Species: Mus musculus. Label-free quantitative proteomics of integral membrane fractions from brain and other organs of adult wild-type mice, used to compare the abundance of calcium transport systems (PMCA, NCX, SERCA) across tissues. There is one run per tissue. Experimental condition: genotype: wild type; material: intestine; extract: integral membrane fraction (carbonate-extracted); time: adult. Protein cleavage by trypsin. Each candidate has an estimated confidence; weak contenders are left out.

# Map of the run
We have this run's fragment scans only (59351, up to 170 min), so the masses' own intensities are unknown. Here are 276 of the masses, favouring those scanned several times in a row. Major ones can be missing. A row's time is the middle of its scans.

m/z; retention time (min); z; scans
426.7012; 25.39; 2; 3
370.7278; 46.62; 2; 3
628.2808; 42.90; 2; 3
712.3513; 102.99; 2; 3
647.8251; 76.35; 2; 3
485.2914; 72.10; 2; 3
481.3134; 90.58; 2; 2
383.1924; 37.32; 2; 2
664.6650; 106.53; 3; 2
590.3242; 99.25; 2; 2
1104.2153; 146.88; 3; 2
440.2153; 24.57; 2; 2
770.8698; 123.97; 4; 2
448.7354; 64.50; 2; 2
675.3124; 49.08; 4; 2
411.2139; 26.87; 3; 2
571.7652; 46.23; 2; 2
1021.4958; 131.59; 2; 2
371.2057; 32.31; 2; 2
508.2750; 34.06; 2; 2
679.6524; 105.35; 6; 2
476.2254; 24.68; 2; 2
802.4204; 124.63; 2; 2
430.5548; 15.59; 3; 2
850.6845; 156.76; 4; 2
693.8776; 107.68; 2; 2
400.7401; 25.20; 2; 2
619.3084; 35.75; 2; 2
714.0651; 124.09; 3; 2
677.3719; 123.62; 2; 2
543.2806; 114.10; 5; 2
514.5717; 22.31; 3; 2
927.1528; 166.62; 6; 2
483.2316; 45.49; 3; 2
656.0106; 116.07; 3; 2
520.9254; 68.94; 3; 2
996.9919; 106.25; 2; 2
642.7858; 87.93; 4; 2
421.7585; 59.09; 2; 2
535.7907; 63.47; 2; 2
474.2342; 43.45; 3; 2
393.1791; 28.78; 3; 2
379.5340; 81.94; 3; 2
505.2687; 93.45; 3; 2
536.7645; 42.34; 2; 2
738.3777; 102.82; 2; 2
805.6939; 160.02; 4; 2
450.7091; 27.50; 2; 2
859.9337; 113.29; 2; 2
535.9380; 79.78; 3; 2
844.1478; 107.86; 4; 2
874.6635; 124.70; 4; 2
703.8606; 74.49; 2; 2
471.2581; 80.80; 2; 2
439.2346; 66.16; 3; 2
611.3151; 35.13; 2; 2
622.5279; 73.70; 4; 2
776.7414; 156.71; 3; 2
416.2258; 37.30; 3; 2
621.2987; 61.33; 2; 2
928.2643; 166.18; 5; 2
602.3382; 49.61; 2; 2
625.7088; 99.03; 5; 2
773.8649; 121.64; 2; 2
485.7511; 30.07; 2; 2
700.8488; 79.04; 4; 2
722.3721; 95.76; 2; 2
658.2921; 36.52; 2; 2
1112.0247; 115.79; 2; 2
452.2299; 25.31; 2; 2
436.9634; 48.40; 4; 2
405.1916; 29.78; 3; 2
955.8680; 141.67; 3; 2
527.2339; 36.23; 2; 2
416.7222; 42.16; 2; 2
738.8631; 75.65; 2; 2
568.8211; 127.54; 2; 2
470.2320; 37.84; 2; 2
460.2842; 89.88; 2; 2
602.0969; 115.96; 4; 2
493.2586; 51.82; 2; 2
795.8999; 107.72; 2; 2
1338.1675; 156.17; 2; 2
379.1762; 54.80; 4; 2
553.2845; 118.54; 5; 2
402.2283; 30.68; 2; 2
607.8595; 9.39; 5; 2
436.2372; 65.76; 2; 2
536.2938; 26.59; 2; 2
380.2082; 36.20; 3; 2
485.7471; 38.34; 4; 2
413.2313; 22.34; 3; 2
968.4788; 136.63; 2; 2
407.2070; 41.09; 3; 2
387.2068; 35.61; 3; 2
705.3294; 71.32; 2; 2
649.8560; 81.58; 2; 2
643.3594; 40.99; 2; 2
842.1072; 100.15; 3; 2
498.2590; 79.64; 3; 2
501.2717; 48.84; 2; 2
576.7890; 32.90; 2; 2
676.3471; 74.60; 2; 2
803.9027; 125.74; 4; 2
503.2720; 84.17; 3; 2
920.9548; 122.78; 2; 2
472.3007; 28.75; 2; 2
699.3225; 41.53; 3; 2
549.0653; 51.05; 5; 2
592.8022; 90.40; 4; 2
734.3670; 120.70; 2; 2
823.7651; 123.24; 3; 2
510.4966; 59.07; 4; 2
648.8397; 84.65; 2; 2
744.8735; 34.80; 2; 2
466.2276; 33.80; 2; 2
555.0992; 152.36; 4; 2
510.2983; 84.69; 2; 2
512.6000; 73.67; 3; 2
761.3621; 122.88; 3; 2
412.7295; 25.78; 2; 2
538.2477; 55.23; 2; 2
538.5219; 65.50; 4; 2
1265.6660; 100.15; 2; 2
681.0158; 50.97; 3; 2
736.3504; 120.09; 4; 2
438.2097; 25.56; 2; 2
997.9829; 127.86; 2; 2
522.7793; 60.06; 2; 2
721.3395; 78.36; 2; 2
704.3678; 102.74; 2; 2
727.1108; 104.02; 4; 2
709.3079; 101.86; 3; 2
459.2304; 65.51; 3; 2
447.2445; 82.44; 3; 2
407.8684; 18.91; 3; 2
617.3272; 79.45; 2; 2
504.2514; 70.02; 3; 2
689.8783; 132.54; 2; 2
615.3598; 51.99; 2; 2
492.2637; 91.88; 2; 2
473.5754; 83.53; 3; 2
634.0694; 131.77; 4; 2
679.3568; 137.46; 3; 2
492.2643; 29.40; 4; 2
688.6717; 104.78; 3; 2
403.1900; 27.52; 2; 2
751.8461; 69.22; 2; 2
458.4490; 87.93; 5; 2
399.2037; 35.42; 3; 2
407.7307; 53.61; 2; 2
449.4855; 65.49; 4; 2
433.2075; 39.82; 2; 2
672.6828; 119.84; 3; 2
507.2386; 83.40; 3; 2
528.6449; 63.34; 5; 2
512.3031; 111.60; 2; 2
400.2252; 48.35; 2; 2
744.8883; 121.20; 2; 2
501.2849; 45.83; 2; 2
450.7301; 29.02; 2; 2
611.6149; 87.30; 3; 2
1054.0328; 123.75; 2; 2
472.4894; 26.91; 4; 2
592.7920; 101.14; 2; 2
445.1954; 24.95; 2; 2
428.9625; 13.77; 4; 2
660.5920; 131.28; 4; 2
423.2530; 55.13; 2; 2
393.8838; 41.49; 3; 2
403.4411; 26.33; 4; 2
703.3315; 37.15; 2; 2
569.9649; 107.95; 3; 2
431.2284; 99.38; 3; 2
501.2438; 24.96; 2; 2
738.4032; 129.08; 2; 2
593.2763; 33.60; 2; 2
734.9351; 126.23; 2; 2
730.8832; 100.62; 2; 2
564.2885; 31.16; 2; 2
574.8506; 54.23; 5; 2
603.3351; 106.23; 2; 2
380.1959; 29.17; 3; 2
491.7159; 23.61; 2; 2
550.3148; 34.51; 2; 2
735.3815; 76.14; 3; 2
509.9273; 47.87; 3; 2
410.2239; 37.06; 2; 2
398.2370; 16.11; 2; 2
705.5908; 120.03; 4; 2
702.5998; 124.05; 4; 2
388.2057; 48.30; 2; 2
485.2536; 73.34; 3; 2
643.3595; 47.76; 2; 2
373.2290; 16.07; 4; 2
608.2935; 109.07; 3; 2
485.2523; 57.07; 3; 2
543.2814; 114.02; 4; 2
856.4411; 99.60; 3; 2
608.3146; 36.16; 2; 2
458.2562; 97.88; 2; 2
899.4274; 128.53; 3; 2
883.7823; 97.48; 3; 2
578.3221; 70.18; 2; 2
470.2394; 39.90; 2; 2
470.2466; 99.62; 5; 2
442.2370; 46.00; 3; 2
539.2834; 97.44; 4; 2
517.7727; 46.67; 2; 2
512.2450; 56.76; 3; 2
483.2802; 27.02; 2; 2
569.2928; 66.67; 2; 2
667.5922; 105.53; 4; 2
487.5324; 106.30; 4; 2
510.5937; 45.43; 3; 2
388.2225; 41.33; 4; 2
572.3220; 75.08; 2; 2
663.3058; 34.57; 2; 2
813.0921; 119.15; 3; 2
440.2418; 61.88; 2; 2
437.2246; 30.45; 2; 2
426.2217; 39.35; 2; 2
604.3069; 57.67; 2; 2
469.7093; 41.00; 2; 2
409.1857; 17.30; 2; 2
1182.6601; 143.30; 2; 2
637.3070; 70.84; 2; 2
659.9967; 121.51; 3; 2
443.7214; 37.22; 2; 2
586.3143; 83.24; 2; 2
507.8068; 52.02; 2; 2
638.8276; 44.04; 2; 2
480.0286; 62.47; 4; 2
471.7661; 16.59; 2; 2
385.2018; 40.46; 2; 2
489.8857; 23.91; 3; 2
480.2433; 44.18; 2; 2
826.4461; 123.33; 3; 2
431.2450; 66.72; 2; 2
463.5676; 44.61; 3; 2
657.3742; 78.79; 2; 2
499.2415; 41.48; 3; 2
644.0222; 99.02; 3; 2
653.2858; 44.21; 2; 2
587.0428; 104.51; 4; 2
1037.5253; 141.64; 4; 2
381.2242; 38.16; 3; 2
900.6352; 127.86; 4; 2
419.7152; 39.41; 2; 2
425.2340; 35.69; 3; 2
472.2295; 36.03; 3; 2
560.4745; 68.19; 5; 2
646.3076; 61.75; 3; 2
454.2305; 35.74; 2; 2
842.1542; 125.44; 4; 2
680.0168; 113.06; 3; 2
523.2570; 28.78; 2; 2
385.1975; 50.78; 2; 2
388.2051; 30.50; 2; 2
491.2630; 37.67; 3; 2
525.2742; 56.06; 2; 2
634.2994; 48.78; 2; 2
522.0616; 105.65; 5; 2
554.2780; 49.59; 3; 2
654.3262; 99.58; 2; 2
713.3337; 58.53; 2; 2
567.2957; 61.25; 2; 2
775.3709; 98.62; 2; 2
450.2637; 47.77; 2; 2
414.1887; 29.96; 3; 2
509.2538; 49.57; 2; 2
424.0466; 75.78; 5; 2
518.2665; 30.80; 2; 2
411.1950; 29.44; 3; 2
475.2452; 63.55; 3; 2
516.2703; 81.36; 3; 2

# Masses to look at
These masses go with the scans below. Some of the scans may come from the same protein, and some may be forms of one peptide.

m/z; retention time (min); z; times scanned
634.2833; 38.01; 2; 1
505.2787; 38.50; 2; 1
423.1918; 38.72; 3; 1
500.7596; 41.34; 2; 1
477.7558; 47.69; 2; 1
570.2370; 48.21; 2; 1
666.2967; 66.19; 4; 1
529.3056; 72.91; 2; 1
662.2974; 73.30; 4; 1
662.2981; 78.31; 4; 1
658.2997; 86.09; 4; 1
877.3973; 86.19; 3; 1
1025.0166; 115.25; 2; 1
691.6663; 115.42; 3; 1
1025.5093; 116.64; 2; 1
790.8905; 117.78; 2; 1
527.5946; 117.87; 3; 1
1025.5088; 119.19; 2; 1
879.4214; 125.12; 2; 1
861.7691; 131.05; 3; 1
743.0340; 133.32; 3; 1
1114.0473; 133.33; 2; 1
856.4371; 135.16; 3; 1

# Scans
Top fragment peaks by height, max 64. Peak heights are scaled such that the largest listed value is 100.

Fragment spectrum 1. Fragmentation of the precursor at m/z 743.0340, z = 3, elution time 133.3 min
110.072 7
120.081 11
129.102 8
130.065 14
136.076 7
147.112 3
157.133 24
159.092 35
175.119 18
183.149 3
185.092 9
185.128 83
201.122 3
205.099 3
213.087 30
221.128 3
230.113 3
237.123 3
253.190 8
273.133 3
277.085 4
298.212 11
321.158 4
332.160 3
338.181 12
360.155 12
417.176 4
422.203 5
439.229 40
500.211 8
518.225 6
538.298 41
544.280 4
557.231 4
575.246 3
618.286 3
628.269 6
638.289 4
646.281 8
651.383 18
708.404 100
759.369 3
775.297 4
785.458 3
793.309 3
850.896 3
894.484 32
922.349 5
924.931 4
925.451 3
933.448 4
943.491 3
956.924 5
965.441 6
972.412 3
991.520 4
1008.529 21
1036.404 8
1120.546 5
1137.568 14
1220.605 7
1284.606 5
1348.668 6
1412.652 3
Proposed sequence: IAIPDFGTGAM[+15.9949]ENWGLVTYR (high, 99%)
From: Glutamyl aminopeptidase (Enpep, P16406)
What each peak is: Imm-F 120.081; Imm-Y 136.076; a2 157.133; Imm-W 159.092; y1 175.119; int. PD-CO 185.092; b2 185.128; int. VT 201.122; int. FG 205.099; int. PD 213.087; int. TGA 230.113; int. M[+15.9949]E 277.085; b3 298.212; y2-NH3 321.158; y2 338.181; int. PDF 360.155; int. PDFG 417.176; y3-NH3 422.203; y3 439.229; int. PDFGT 518.225; y4 538.298; int. PDFGTG 575.246; y5 651.383; y6 708.404; y15-NH3^2 850.896; y7 894.484; y17-CH4SO^2 933.448; b10 943.491; y17-NH3^2 956.924; y17^2 965.441; y8 1008.529; y9-NH3 1120.546; y9 1137.568; y10-CH4SO 1220.605; y10 1284.606; y12-CH4SO 1348.668; y12 1412.652

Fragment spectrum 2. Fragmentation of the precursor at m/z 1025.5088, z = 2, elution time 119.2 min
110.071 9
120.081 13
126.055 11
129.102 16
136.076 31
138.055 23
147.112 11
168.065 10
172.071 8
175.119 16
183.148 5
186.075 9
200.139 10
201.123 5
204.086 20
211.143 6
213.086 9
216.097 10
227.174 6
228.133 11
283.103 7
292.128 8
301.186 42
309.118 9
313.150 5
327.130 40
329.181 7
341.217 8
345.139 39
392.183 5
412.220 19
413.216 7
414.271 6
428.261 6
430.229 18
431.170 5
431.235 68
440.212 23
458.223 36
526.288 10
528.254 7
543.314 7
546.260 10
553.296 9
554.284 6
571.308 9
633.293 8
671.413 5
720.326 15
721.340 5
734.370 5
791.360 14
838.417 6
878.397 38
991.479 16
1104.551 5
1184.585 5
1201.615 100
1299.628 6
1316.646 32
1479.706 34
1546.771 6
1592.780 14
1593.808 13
Proposed sequence: ETNLLYDPLLSASSN[+0.9840]QQR (fairly high, 95%)
From: Glutamyl aminopeptidase (Enpep, P16406)
What each peak is: Imm-Y 136.076; y1 175.119; int. PL-CO 183.148; int. NL-CO 200.139; int. LS 201.123; int. PL 211.143; b2-H2O 213.086; int. TN 216.097; int. LL 227.174; int. NL 228.133; b3-H2O 327.130; int. TNL 329.181; int. NLL 341.217; b3 345.139; int. LYD 392.183; a4 430.229; y3 431.235; b4-H2O 440.212; b4 458.223; y4-H2O 528.254; a5 543.314; y4 546.260; b5-H2O 553.296; b5-NH3 554.284; b5 571.308; y5 633.293; y6 720.326; b6 734.370; y7 791.360; y8 878.397; y9 991.479; y11-NH3 1184.585; y11 1201.615; y12 1316.646; y13 1479.706; y14 1592.780

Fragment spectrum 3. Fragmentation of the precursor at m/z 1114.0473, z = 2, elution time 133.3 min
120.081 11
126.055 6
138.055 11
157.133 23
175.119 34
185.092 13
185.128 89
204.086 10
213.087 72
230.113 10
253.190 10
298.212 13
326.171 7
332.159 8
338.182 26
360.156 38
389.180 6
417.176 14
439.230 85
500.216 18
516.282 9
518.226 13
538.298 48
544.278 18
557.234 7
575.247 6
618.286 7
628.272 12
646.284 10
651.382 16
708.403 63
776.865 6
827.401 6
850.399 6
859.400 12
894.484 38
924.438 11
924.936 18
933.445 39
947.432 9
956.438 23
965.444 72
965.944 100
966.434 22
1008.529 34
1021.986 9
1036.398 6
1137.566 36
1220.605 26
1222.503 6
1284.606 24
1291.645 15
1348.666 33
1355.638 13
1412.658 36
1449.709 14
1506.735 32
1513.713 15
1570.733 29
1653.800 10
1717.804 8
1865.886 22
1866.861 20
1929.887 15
Same neutral mass as scan 1, in a different charge state and at about the same time. Shared peaks include that scan's y5, y6, y7, y8, y9, y10, y12 and y17^2.
Proposed sequence: IAIPDFGTGAM[+15.9949]ENWGLVTYR (high, 99%)
From: Glutamyl aminopeptidase (Enpep, P16406)
What each peak is: Imm-F 120.081; a2 157.133; y1 175.119; int. PD-CO 185.092; b2 185.128; int. PD 213.087; int. TGA 230.113; b3 298.212; int. IPD 326.171; y2 338.182; int. PDF 360.156; int. PDFG 417.176; y3 439.230; int. PDFGT 518.226; y4 538.298; int. PDFGTG 575.247; y5 651.382; y6 708.403; y14-H2O^2 776.865; y15-CH4SO^2 827.401; y15-H2O^2 850.399; y15^2 859.400; y7 894.484; y17-CH4SO^2 933.445; y17-H2O^2 956.438; y17^2 965.444; y17^2 iso1 965.944; y8 1008.529; y18^2 1021.986; y9 1137.566; y10-CH4SO 1220.605; y10 1284.606; y11-CH4SO 1291.645; y12-CH4SO 1348.666; y11 1355.638; y12 1412.658; y13-CH4SO 1449.709; y14-CH4SO 1506.735; y13 1513.713; y14 1570.733; y15-CH4SO 1653.800; y15 1717.804; y17-CH4SO 1865.886; y17 1929.887

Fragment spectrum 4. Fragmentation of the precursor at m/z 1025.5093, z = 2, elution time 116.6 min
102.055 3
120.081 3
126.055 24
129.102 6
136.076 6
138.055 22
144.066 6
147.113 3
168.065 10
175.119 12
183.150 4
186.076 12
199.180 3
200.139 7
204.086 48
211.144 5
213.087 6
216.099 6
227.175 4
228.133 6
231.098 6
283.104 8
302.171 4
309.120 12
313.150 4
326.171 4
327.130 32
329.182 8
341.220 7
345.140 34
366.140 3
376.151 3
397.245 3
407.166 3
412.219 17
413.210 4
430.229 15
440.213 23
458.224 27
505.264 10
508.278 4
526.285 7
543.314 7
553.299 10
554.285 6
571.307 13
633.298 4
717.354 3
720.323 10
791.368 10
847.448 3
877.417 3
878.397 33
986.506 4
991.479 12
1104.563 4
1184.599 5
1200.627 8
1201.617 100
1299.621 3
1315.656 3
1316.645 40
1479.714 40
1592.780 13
Proposed sequence: ETNLLYDPLLSASSN[+0.9840]QQR (low, 40%) / ETNLLYDPLLSASSNQQ[+0.9840]R (very low, 35%) / ETNLLYDPLLSASSNQ[+0.9840]QR (very low, 25%)
From: Glutamyl aminopeptidase (Enpep, P16406)
What each peak is for the first candidate: a1 102.055; Imm-Y 136.076; y1 175.119; int. PL-CO 183.150; int. LL-CO 199.180; int. NL-CO 200.139; int. PL 211.144; b2-H2O 213.087; int. TN 216.099; int. LL 227.175; int. NL 228.133; b2 231.098; int. DPL 326.171; b3-H2O 327.130; int. TNL 329.182; int. NLL 341.220; b3 345.140; int. YDP 376.151; a4 430.229; b4-H2O 440.213; b4 458.224; int. LLYD 505.264; a5 543.314; b5-H2O 553.299; b5-NH3 554.285; b5 571.307; y5 633.298; y6 720.323; y7 791.368; y8 878.397; y9 991.479; y10 1104.563; y11-NH3 1184.599; y11 1201.617; y12-NH3 1299.621; y12 1316.645; y13 1479.714; y14 1592.780

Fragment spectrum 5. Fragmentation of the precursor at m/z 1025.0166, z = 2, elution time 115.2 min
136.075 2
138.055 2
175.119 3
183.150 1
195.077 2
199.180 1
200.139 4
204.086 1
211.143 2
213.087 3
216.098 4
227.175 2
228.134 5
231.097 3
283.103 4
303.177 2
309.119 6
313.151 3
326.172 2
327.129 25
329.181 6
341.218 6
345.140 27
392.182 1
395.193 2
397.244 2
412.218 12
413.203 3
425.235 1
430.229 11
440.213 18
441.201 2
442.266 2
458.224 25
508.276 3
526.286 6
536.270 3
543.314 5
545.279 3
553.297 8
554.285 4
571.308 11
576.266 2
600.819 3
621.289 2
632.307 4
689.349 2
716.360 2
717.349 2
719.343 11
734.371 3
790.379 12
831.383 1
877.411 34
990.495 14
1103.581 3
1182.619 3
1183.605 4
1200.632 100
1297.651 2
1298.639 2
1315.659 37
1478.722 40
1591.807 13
Relative to scan 2, the neutral mass is about 0.98 Da lighter. Recurring here: scan 2's b3, b4, b5, b6 and y1. Shifted by that mass: that scan's y4 to 545.279, y5 to 632.307, y6 to 719.343, y7 to 790.379, y8 to 877.411.
Proposed sequence: ETNLLYDPLLSASSNQQR (high, 99%)
From: Glutamyl aminopeptidase (Enpep, P16406)
What each peak is: Imm-Y 136.075; y1 175.119; int. PL-CO 183.150; int. LL-CO 199.180; int. NL-CO 200.139; int. PL 211.143; b2-H2O 213.087; int. TN 216.098; int. LL 227.175; int. NL 228.134; b2 231.097; y2 303.177; int. DPL 326.172; b3-H2O 327.129; int. TNL 329.181; int. NLL 341.218; b3 345.140; int. LYD 392.182; a4 430.229; b4-H2O 440.213; b4-NH3 441.201; int. TNLL 442.266; b4 458.224; a5 543.314; y4 545.279; b5-H2O 553.297; b5-NH3 554.285; b5 571.308; y11^2 600.819; y5 632.307; b6-H2O 716.360; b6-NH3 717.349; y6 719.343; b6 734.371; y7 790.379; b7-H2O 831.383; y8 877.411; y9 990.495; y10 1103.581; y11-H2O 1182.619; y11-NH3 1183.605; y11 1200.632; y12-H2O 1297.651; y12-NH3 1298.639; y12 1315.659; y13 1478.722; y14 1591.807

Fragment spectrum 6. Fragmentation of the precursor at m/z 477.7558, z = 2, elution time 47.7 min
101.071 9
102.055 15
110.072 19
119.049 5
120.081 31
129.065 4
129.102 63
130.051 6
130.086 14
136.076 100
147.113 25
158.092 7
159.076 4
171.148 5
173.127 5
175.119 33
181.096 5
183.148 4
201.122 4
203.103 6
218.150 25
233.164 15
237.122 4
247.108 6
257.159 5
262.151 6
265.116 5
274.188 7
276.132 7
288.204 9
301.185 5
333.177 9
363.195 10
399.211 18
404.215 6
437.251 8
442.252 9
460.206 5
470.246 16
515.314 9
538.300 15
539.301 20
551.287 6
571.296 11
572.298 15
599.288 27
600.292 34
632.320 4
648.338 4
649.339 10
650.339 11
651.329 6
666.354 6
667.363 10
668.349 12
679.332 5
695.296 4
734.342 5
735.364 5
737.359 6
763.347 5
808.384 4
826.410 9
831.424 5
Proposed sequence: KFQFAN[+0.9840]AK (high, 99%)
From: Glutamyl aminopeptidase (Enpep, P16406)
What each peak is: Imm-Q 101.071; Imm-F 120.081; y1-H2O 129.102; y1-NH3 130.086; y1 147.113; y2-NH3 201.122; y2 218.150; y3 333.177; y4 404.215; y6 679.332; b6 737.359; y7 826.410

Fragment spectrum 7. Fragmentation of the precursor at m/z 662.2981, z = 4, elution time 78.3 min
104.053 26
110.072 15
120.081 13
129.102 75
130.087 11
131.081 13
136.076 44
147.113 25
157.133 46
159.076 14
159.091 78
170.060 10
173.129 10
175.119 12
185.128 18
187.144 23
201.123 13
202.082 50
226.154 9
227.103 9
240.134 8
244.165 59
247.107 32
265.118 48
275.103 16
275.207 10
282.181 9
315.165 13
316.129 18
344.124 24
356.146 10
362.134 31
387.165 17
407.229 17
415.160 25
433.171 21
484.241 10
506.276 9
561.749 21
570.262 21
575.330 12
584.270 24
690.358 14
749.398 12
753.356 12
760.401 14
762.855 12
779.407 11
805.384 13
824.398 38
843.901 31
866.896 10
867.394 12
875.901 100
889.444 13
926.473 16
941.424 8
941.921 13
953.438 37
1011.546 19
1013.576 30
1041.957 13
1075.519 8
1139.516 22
Proposed sequence: EYSALSNMPEEKSEM[+15.9949]VDDNWKK (fairly high, 90%)
From: Glutamyl aminopeptidase (Enpep, P16406)
What each peak is: Imm-M 104.053; y1-H2O 129.102; y1-NH3 130.087; Imm-Y 136.076; y1 147.113; Imm-W 159.091; a2 265.118; b2-H2O 275.103; y2 275.207; int. LSN 315.165; int. PEE 356.146; b3-H2O 362.134; b4-H2O 433.171; int. PEEK 484.241; y4 575.330; y14^3 584.270; y5 690.358; y12^2 762.855; y6 805.384; y14-CH4SO^2 843.901; y14-H2O^2 866.896; y14-NH3^2 867.394; y14^2 875.901; y15^2 941.424; y15^2 iso1 941.921; y17^2 1041.957
Apparently also in the isolation window: ALWEAM[+15.9949]QAYPK [z=2] - b2 185.128; y2 244.165; y3 407.229; y6 753.356; y7 824.398; y8 953.438; y9 1139.516

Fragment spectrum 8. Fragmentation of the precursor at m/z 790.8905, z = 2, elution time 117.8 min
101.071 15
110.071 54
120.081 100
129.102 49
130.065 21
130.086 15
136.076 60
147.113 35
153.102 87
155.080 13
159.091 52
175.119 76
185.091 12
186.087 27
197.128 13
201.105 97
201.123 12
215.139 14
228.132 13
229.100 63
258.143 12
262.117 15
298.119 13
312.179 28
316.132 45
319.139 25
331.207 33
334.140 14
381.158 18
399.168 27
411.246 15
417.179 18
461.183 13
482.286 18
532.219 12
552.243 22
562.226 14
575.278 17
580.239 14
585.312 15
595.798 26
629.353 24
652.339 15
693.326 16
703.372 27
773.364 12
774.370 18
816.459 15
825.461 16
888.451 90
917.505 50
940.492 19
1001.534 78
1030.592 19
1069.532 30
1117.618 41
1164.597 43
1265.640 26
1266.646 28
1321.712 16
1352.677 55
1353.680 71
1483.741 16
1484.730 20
Proposed sequence: PMSTYLVC[+57.0215]FAVHR (high, 99%)
From: Glutamyl aminopeptidase (Enpep, P16406)
What each peak is: Imm-H 110.071; Imm-F 120.081; Imm-Y 136.076; y1 175.119; a2 201.105; b2 229.100; b3-H2O 298.119; y2 312.179; b3 316.132; b4-H2O 399.168; y3 411.246; b4 417.179; y4 482.286; b5-H2O 562.226; b5 580.239; y5 629.353; b6 693.326; y7 888.451; y8 1001.534; y9 1164.597; y10 1265.640; y10 iso1 1266.646; y11 1352.677; y11 iso1 1353.680

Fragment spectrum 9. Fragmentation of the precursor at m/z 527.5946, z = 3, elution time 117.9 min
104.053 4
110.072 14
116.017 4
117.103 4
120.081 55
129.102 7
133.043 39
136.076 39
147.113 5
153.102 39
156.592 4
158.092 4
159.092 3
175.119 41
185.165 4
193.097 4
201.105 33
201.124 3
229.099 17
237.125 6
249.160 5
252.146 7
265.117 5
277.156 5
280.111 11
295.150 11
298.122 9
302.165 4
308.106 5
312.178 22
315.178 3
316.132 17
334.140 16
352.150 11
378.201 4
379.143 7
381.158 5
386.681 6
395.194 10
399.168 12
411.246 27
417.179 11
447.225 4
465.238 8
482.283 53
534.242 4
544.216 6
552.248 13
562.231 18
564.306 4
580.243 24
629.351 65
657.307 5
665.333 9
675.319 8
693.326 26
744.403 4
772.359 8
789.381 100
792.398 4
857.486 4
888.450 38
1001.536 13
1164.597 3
The same neutral mass as scan 8, at another charge and at about the same time. Shared peaks include that scan's y1, y2, y3, y4, y5, y7, y8 and y9.
Proposed sequence: PMSTYLVC[+57.0215]FAVHR (high, 99%)
From: Glutamyl aminopeptidase (Enpep, P16406)
What each peak is: Imm-M 104.053; Imm-H 110.072; Imm-F 120.081; Imm-C(cam) 133.043; Imm-Y 136.076; y2^2 156.592; y1-NH3 158.092; y1 175.119; a2 201.105; b2 229.099; int. TY-CO 237.125; int. YL-CO 249.160; int. TY 265.117; int. YL 277.156; int. C[+57.0215]F-CO 280.111; y2-NH3 295.150; b3-H2O 298.122; int. C[+57.0215]F 308.106; y2 312.178; y5^2 315.178; b3 316.132; int. STY-H2O 334.140; int. STY 352.150; int. TYL 378.201; int. C[+57.0215]FA 379.143; y6-NH3^2 386.681; y6^2 395.194; b4-H2O 399.168; y3 411.246; b4 417.179; y4 482.283; a5 552.248; b5-H2O 562.231; b5 580.243; y5 629.351; a6 665.333; b6-H2O 675.319; b6 693.326; y6-NH3 772.359; y6 789.381; b7 792.398; y7 888.450; y8 1001.536; y9 1164.597

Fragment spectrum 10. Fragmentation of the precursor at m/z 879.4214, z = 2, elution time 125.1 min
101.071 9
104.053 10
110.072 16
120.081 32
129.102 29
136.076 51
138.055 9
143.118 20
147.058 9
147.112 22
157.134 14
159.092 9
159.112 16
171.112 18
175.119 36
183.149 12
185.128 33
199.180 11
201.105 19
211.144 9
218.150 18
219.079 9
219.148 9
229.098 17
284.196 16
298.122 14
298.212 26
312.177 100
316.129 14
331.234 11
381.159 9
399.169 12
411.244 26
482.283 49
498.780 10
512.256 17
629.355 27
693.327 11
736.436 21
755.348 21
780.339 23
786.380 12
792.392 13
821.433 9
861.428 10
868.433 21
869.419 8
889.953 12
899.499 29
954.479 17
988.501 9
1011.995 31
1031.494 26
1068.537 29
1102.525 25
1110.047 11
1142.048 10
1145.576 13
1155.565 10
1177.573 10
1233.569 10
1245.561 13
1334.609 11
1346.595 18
Relative to scan 8, this peptide measures about 177.06 Da heavier. The peaks in common include that scan's y1, y2, y3, y4 and y5.
Proposed sequence: SVPMSTYLVC[+47.9847]FAVHR (fairly high, 90%)
From: Glutamyl aminopeptidase (Enpep, P16406)
What each peak is: Imm-M 104.053; Imm-H 110.072; Imm-F 120.081; Imm-Y 136.076; a2 159.112; y1 175.119; y2 312.177; y3 411.244; y4 482.283; y5 629.355; int. PMSTYL 693.327; y6 780.339; y13^2 786.380; b8-H2O 861.428; y9 1155.565

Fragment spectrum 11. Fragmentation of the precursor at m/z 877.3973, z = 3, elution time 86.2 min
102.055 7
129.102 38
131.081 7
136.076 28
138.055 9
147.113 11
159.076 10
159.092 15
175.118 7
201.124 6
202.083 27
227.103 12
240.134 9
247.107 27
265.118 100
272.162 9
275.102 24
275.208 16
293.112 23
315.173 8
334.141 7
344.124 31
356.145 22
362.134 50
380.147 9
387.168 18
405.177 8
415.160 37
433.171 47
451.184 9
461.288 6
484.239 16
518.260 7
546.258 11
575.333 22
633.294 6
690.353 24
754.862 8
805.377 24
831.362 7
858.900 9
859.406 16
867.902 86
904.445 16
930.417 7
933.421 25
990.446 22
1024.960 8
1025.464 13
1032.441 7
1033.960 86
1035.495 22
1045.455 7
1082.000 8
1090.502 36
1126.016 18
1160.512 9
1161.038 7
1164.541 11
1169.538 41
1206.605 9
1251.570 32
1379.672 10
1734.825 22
Relative to scan 7, this peptide measures about 15.99 Da lighter. Recurring here: scan 7's y1, y2, y4, y5 and y6. Moved by the same mass, divided by the ion's charge: that scan's y12^2 to 754.862, y14^2 to 867.902, y15^2 to 933.421, y17^2 to 1033.960.
Proposed sequence: EYSALSNMPEEKSEMVDDNWKK (high, 99%)
From: Glutamyl aminopeptidase (Enpep, P16406)
What each peak is: a1 102.055; y1-H2O 129.102; int. SA-CO 131.081; Imm-Y 136.076; y1 147.113; int. SA 159.076; Imm-W 159.092; int. LS 201.124; int. SN 202.083; int. PE 227.103; a2 265.118; int. SAL 272.162; b2-H2O 275.102; y2 275.208; b2 293.112; int. PEE 356.145; b3-H2O 362.134; b3 380.147; b4-H2O 433.171; b4 451.184; y3 461.288; int. PEEK 484.239; y8^2 518.260; b5-H2O 546.258; y4 575.333; b6-H2O 633.294; y5 690.353; y12^2 754.862; y6 805.377; y14-H2O^2 858.900; y14-NH3^2 859.406; y14^2 867.902; y7 904.445; y15^2 933.421; y16^2 990.446; y17-H2O^2 1024.960; y17-NH3^2 1025.464; y17^2 1033.960; y8 1035.495; y18-NH3^2 1082.000; y18^2 1090.502; y19^2 1126.016; y20-H2O^2 1160.512; y20-NH3^2 1161.038; y9 1164.541; y20^2 1169.538; y10 1251.570; y11 1379.672; y14 1734.825

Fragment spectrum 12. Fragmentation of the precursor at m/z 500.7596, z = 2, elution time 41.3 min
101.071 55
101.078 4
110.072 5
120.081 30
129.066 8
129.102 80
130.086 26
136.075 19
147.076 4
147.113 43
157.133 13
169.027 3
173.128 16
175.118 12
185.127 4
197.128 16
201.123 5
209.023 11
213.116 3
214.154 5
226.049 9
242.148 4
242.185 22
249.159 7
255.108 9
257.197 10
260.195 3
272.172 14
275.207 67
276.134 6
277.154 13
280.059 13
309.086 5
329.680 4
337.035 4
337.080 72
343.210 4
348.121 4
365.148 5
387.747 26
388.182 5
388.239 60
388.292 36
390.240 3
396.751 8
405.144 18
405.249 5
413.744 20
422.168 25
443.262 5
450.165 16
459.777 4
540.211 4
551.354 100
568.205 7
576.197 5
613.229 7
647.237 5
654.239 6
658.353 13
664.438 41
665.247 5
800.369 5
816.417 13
Proposed sequence: GC[+47.9847]QIYLKK (fairly high, 90%)
From: Glutamyl aminopeptidase (Enpep, P16406)
What each peak is: Imm-Q 101.071; y1-H2O 129.102; y1-NH3 130.086; Imm-Y 136.075; y1 147.113; b2 209.023; int. QI-CO 214.154; int. QI 242.148; int. LK 242.185; int. IY-CO 249.159; y2-H2O 257.197; y2 275.207; int. IY 277.154; int. C[+47.9847]Q 280.059; a3 309.086; b3 337.080; y6-NH3^2 388.239; y3 388.292; int. IYL 390.240; y6^2 396.751; int. YLK 405.249; a4 422.168; b4 450.165; y4 551.354; b5 613.229; y5 664.438

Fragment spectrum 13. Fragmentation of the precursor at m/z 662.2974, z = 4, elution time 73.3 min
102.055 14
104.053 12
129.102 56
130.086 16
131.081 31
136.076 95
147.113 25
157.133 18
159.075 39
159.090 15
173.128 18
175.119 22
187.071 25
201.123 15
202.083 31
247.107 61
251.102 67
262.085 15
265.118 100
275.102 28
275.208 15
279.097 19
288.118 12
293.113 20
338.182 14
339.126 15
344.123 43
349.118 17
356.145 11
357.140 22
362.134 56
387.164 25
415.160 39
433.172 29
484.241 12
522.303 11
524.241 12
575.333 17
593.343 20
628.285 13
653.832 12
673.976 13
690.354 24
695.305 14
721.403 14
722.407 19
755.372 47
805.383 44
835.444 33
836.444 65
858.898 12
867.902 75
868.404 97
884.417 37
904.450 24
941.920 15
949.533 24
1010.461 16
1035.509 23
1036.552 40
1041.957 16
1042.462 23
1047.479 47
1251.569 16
The same precursor as scan 7, but 5 min earlier. A modification may sit on another residue here, which would move the fragments between the two sites. Shared peaks include scan 7's y1, y2, y4, y5, y6 and y17^2.
Proposed sequence: EYSALSNM[+15.9949]PEEKSEMVDDNWKK (high, 99%)
From: Glutamyl aminopeptidase (Enpep, P16406)
What each peak is: a1 102.055; Imm-M 104.053; y1-H2O 129.102; y1-NH3 130.086; Imm-Y 136.076; y1 147.113; Imm-W 159.090; a2 265.118; b2-H2O 275.102; y2 275.208; b2 293.113; int. SNM[+15.9949] 349.118; int. PEE 356.145; b3-H2O 362.134; b4-H2O 433.172; int. PEEK 484.241; y4 575.333; y5 690.354; y6 805.383; y14-H2O^2 858.898; y14^2 867.902; y14^2 iso1 868.404; y7 904.450; y17^2 1041.957; y17^2 iso1 1042.462; y10 1251.569
Apparently also in the isolation window: DATSLNQAALYR [z=2] - y1 175.119; b2 187.071; b3 288.118; y2 338.182; y4 522.303; y5 593.343; y6 721.403; y7 835.444

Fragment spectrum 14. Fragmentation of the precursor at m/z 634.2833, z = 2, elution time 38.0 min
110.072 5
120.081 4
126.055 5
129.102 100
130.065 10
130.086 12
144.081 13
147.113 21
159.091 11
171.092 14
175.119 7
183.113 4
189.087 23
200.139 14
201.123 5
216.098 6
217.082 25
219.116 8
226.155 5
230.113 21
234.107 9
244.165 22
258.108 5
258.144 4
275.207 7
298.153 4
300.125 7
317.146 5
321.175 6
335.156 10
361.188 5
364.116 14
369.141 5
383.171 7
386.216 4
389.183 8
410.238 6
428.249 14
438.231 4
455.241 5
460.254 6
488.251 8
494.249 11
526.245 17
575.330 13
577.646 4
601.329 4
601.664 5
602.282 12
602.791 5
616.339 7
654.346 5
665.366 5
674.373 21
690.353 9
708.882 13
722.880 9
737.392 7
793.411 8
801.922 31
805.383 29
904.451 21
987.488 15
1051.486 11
Relative to scan 13, the neutral mass is about 1378.61 Da lighter. The peaks in common include scan 13's y1, y2, y4, y5, y6 and y7.
Proposed sequence: SEM[+15.9949]VDDNWKK (high, 99%)
From: Glutamyl aminopeptidase (Enpep, P16406)
What each peak is: y1-H2O 129.102; y1-NH3 130.086; y1 147.113; Imm-W 159.091; a2 189.087; b2 217.082; y2 275.207; b3 364.116; y8-CH4SO^2 494.249; y8^2 526.245; y4 575.330; precursor-CH4SO^2 602.282; y5 690.353; y6 805.383; y7 904.451; y8-CH4SO 987.488; y8 1051.486

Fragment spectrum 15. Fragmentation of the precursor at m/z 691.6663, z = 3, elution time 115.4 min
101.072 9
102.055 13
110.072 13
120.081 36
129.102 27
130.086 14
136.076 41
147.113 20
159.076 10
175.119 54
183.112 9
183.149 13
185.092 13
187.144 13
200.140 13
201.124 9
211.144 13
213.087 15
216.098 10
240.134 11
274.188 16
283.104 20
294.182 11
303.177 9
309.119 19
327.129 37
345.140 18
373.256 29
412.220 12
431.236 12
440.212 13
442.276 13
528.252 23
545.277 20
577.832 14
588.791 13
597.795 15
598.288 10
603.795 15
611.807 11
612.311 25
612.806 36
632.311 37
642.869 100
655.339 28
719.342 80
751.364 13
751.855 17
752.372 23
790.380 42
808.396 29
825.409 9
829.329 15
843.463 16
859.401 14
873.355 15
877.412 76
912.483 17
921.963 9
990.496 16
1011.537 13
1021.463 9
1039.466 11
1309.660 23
Relative to scan 5, this peptide measures about 23.96 Da heavier. Shared peaks include scan 5's y1, y2, y4, y5, y6, y7, y8 and y9.
Proposed sequence: ETNLLYDPLLSASSNQQR and an aluminium ion in place of three protons (+23.958 Da), position not fixed by the fragments (fairly high, 90%)
From: Glutamyl aminopeptidase (Enpep, P16406)
What each peak is: Imm-Q 101.072; a1 102.055; Imm-Y 136.076; int. SA 159.076; y1 175.119; int. LS-H2O 183.112; int. PL-CO 183.149; int. LS 201.124; int. PL 211.144; b2-H2O 213.087; int. TN 216.098; y2 303.177; b3-H2O 327.129; b3 345.140; y3 431.236; b4-H2O 440.212; y4-NH3 528.252; y4 545.277; y5 632.311; y6 719.342; y7 790.380; y8-H2O 859.401; b7 873.355; y8 877.412; y9 990.496

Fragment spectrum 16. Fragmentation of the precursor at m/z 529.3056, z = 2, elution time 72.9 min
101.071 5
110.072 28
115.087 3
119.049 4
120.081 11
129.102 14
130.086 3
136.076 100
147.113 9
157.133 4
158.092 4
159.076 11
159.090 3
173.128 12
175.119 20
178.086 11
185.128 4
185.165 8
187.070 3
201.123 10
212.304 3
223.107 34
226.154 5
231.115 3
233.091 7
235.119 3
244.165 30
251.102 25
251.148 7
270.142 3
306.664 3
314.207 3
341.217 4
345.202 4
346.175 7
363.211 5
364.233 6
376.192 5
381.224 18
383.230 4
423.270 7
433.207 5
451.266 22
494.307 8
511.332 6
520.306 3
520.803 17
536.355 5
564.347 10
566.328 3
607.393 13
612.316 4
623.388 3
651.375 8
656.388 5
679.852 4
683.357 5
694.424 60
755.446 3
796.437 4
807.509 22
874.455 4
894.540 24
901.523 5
Proposed sequence: YSISIIHPK (high, 99%)
From: Glutamyl aminopeptidase (Enpep, P16406)
What each peak is: Imm-H 110.072; y1-H2O 129.102; y1-NH3 130.086; Imm-Y 136.076; y1 147.113; int. SI-CO 173.128; int. SI 201.123; a2 223.107; y2-H2O 226.154; b2-H2O 233.091; int. HP 235.119; y2 244.165; b2 251.102; int. IH 251.148; int. ISI 314.207; b3-H2O 346.175; y3-H2O 363.211; int. IIH 364.233; y3 381.224; b4-H2O 433.207; int. SIIH 451.266; y4 494.307; y5 607.393; y6 694.424; b7-H2O 796.437; y7 807.509; y8 894.540

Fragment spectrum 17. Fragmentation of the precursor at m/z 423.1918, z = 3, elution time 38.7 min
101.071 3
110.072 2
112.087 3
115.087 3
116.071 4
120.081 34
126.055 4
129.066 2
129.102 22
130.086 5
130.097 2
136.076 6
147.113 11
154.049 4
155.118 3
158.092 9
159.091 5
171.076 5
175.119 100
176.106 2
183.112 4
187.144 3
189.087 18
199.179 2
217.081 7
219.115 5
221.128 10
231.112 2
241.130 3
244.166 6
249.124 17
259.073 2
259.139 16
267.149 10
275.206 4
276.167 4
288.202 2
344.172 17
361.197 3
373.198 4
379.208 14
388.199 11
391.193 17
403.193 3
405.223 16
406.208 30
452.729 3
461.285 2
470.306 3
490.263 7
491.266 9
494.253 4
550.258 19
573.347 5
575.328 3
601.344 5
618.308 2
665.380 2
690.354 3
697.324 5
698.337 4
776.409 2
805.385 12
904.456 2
Same neutral mass as scan 14, at another charge. Shared peaks include scan 14's b2, y1, y2, y4, y5, y6 and y7.
Proposed sequence: SEM[+15.9949]VDDNWKK (fairly high, 90%)
From: Glutamyl aminopeptidase (Enpep, P16406)
What each peak is: y1-H2O 129.102; y1-NH3 130.086; y1 147.113; Imm-W 159.091; a2 189.087; b2 217.081; y2 275.206; y6^2 403.193; y7^2 452.729; y3 461.285; y4 575.328; y5 690.354; y6 805.385; y7 904.456

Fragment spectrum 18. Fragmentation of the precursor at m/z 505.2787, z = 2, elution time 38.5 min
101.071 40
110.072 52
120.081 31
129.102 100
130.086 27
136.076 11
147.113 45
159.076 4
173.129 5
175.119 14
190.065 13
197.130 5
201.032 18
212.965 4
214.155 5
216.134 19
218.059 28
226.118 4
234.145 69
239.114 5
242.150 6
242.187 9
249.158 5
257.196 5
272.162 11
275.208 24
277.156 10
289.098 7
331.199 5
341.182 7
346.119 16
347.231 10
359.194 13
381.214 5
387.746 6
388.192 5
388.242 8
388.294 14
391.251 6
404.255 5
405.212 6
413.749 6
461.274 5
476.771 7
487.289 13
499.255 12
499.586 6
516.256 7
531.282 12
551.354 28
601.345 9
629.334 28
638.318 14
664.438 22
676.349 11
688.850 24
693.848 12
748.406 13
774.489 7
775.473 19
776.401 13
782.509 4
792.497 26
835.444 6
Against scan 12, this peptide measures about 9.04 Da heavier. Recurring here: scan 12's y1, y2, y3, y4 and y5. Shifted by that mass: that scan's b2 to 218.059, b3 to 346.119.
Proposed sequence: GC[+57.0215]QIYLKK (high, 99%)
From: Glutamyl aminopeptidase (Enpep, P16406)
What each peak is: Imm-Q 101.071; y1-H2O 129.102; y1-NH3 130.086; Imm-Y 136.076; y1 147.113; a2 190.065; b2 218.059; y2-H2O 257.196; y2 275.208; b3 346.119; y6-NH3^2 388.242; y3 388.294; int. QIY 405.212; y7^2 476.771; y4 551.354; y5 664.438; y6-NH3 775.473; y6 792.497

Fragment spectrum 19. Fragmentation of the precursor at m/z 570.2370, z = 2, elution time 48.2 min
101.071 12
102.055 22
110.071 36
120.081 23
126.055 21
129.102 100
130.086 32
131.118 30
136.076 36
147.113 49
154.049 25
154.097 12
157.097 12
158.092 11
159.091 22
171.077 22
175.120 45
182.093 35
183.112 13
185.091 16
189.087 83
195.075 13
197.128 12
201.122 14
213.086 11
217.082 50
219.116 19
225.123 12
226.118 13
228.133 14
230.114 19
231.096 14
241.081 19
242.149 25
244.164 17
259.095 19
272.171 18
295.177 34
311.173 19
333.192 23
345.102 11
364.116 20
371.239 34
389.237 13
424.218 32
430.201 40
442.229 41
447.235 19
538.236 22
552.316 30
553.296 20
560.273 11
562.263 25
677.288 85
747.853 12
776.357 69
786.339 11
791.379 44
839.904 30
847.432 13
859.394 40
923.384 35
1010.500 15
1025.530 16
Compared with scan 14, the neutral mass is about 128.09 Da lighter. Shared peaks include that scan's b2, b3 and y1. Moved by the same mass: that scan's y4 to 447.235 (y3 here), y5 to 562.263 (y4 here), y6 to 677.288 (y5 here), y7 to 776.357 (y6 here), y8 to 923.384 (y7 here).
Proposed sequence: SEM[+15.9949]VDDNWK (high, 99%)
From: Glutamyl aminopeptidase (Enpep, P16406)
What each peak is: Imm-E 102.055; y1-H2O 129.102; y1-NH3 130.086; y1 147.113; Imm-W 159.091; a2 189.087; b2 217.082; y2 333.192; int. DDN 345.102; b3 364.116; y3 447.235; precursor-CH4SO^2 538.236; y4 562.263; y5 677.288; y6 776.357; y7-CH4SO 859.394; y7 923.384

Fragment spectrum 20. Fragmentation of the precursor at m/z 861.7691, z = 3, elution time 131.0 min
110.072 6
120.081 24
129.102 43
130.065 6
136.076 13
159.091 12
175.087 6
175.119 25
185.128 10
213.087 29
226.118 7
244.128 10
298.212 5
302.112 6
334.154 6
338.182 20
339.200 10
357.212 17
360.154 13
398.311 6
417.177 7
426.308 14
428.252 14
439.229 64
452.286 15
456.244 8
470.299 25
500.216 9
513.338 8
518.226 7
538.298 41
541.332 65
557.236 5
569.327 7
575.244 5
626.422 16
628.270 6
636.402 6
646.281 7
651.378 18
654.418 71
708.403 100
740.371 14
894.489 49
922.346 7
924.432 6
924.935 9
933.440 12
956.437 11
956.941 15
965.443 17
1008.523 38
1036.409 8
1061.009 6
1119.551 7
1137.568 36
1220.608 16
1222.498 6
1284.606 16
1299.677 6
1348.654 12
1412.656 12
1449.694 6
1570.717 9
Relative to scan 1, this peptide measures about 356.21 Da heavier. Recurring here: that scan's y5, y6, y7, y8, y9, y10, y12 and y17^2. Shifted by that mass: that scan's b2 to 541.332 (b5 here), b3 to 654.418 (b6 here).
Proposed sequence: LDKIAIPDFGTGAM[+15.9949]ENWGLVTYR (high, 99%)
From: Glutamyl aminopeptidase (Enpep, P16406)
What each peak is: Imm-F 120.081; Imm-Y 136.076; Imm-W 159.091; y1 175.119; int. IA 185.128; int. PD 213.087; int. DK 244.128; int. IAI 298.212; y2 338.182; b3-H2O 339.200; b3 357.212; int. PDF 360.154; int. PDFG 417.177; int. KIAI 426.308; int. DKIA 428.252; y3 439.229; b4-H2O 452.286; b4 470.299; a5 513.338; int. PDFGT 518.226; y4 538.298; b5 541.332; int. PDFGTG 575.244; a6 626.422; b6-H2O 636.402; y5 651.378; b6 654.418; y6 708.403; y7 894.489; y17-CH4SO^2 933.440; y17-H2O^2 956.437; y17-H2O^2 iso1 956.941; y17^2 965.443; y8 1008.523; y9-H2O 1119.551; y9 1137.568; y10-CH4SO 1220.608; y10 1284.606; y12-CH4SO 1348.654; y12 1412.656; y14 1570.717

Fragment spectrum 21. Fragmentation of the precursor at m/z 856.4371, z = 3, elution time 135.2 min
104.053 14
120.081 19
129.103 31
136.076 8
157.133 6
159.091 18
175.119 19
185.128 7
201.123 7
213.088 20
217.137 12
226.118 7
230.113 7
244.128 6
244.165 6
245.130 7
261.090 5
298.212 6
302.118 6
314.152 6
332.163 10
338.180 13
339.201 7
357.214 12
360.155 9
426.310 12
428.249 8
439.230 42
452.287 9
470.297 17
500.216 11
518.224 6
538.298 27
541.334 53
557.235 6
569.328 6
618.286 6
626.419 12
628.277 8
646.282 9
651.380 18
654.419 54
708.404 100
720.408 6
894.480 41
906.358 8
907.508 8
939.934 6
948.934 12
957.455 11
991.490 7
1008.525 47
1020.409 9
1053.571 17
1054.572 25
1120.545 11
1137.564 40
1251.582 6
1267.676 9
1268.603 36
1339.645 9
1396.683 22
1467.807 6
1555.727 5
Against scan 20, this peptide measures about 16.00 Da lighter. Recurring here: that scan's y2, y3, y4, y5, y6, y7, y8 and y9. Moved by the same mass, divided by the ion's charge: scan 20's y10 to 1268.603, y12 to 1396.683, y17^2 to 957.455.
Proposed sequence: LDKIAIPDFGTGAMENWGLVTYR (high, 99%)
From: Glutamyl aminopeptidase (Enpep, P16406)
What each peak is: Imm-M 104.053; Imm-F 120.081; Imm-Y 136.076; int. IA-CO 157.133; Imm-W 159.091; y1 175.119; int. IA 185.128; a2 201.123; int. PD 213.088; int. TGA 230.113; int. DK 244.128; int. ME 261.090; int. IAI 298.212; y2 338.180; b3-H2O 339.201; b3 357.214; int. PDF 360.155; int. KIAI 426.310; int. DKIA 428.249; y3 439.230; b4-H2O 452.287; b4 470.297; int. PDFGT 518.224; y4 538.298; b5 541.334; a6 626.419; y5 651.380; b6 654.419; y6 708.404; y7 894.480; y17-NH3^2 948.934; y17^2 957.455; y8-NH3 991.490; y8 1008.525; b10-NH3 1053.571; y9-NH3 1120.545; y9 1137.564; y10-NH3 1251.582; y10 1268.603; y11 1339.645; y12 1396.683

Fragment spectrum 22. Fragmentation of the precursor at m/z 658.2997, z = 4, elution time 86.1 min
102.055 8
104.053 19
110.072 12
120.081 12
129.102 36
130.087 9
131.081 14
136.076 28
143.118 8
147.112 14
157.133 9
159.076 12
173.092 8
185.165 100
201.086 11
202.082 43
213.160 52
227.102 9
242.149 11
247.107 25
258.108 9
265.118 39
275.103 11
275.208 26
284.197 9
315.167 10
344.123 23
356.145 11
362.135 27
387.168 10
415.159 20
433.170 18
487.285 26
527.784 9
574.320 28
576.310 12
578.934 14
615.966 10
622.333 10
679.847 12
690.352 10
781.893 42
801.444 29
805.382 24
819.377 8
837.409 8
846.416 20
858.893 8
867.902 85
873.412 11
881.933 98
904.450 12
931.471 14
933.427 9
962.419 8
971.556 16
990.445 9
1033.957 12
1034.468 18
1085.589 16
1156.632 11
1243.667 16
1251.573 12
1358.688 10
The same neutral mass as scan 11, at another charge and at about the same time. The peaks in common include that scan's y5, y6, y7, y10, y14^2, y15^2, y16^2 and y17^2.
Proposed sequence: EYSALSNMPEEKSEMVDDNWKK (high, 99%)
From: Glutamyl aminopeptidase (Enpep, P16406)
What each peak is: a1 102.055; Imm-M 104.053; y1-H2O 129.102; y1-NH3 130.087; Imm-Y 136.076; y1 147.112; a2 265.118; b2-H2O 275.103; y2 275.208; int. LSN 315.167; int. PEE 356.145; b3-H2O 362.135; b4-H2O 433.170; y14^3 578.934; y5 690.352; y6 805.382; y13^2 819.377; y14-H2O^2 858.893; y14^2 867.902; y7 904.450; y15^2 933.427; y16^2 990.445; y17^2 1033.957; y17^2 iso1 1034.468; y10 1251.573

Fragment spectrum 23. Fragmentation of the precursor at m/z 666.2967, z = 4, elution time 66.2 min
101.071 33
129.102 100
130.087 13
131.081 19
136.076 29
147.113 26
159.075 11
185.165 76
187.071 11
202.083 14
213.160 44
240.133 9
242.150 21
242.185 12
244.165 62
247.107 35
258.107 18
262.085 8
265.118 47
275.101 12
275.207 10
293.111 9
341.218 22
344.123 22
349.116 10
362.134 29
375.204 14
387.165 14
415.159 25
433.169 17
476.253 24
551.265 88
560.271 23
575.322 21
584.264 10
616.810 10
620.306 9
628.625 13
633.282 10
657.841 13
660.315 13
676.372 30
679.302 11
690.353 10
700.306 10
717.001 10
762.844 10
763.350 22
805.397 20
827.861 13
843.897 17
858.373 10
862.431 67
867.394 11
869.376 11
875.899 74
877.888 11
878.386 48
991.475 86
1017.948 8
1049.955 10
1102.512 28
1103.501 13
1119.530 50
Relative to scan 7, the neutral mass is about 15.99 Da heavier. Shared peaks include scan 7's y1, y2, y4, y5, y6, y12^2, y14^2 and y14^3. Shifted by that mass, divided by the ion's charge: scan 7's y17^2 to 1049.955.
Proposed sequence: EYSALSNM[+15.9949]PEEKSEM[+15.9949]VDDNWKK (fairly high, 90%)
From: Glutamyl aminopeptidase (Enpep, P16406)
What each peak is: y1-H2O 129.102; y1-NH3 130.087; Imm-Y 136.076; y1 147.113; a2 265.118; b2-H2O 275.101; y2 275.207; b2 293.111; int. SNM[+15.9949] 349.116; b3-H2O 362.134; b4-H2O 433.169; y4 575.322; y14^3 584.264; y15^3 633.282; y5 690.353; y17^3 700.306; y12^2 762.844; y6 805.397; y14-CH4SO^2 843.897; y14-NH3^2 867.394; y14^2 875.899; y17-CH4SO^2 1017.948; y17^2 1049.955

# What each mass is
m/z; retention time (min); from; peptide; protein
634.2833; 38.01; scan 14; SEM[+15.9949]VDDNWKK; Enpep
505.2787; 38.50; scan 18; GC[+57.0215]QIYLKK; Enpep
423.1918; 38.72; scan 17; SEM[+15.9949]VDDNWKK; Enpep
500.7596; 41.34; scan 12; GC[+47.9847]QIYLKK; Enpep
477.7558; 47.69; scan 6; KFQFAN[+0.9840]AK; Enpep
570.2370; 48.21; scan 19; SEM[+15.9949]VDDNWK; Enpep
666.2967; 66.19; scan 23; EYSALSNM[+15.9949]PEEKSEM[+15.9949]VDDNWKK; Enpep
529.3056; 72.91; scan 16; YSISIIHPK; Enpep
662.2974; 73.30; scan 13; EYSALSNM[+15.9949]PEEKSEMVDDNWKK; Enpep
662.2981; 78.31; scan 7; EYSALSNMPEEKSEM[+15.9949]VDDNWKK; Enpep
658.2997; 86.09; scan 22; EYSALSNMPEEKSEMVDDNWKK; Enpep
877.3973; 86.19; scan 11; EYSALSNMPEEKSEMVDDNWKK; Enpep
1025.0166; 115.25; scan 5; ETNLLYDPLLSASSNQQR; Enpep
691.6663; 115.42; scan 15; ETNLLYDPLLSASSNQQR + an aluminium ion in place of three protons (+23.958 Da) (site open); Enpep
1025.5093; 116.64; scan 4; ETNLLYDPLLSASSN[+0.9840]QQR (site uncertain); Enpep
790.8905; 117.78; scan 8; PMSTYLVC[+57.0215]FAVHR; Enpep
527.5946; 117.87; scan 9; PMSTYLVC[+57.0215]FAVHR; Enpep
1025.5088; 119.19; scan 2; ETNLLYDPLLSASSN[+0.9840]QQR; Enpep
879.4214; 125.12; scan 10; SVPMSTYLVC[+47.9847]FAVHR; Enpep
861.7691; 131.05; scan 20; LDKIAIPDFGTGAM[+15.9949]ENWGLVTYR; Enpep
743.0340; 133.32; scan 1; IAIPDFGTGAM[+15.9949]ENWGLVTYR; Enpep
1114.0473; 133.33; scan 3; IAIPDFGTGAM[+15.9949]ENWGLVTYR; Enpep
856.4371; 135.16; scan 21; LDKIAIPDFGTGAMENWGLVTYR; Enpep

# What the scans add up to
- Scans 1, 2, 3, 4, 5, 6, 7, 8, 9, 10, 11, 12, 13, 14, 15, 16, 17, 18, 19, 20, 21, 22 and 23: 11 peptides of Glutamyl aminopeptidase (Enpep, P16406). These scans cover residues 235-265, 271-285, 338-378 and 493-507 of its 945 residues.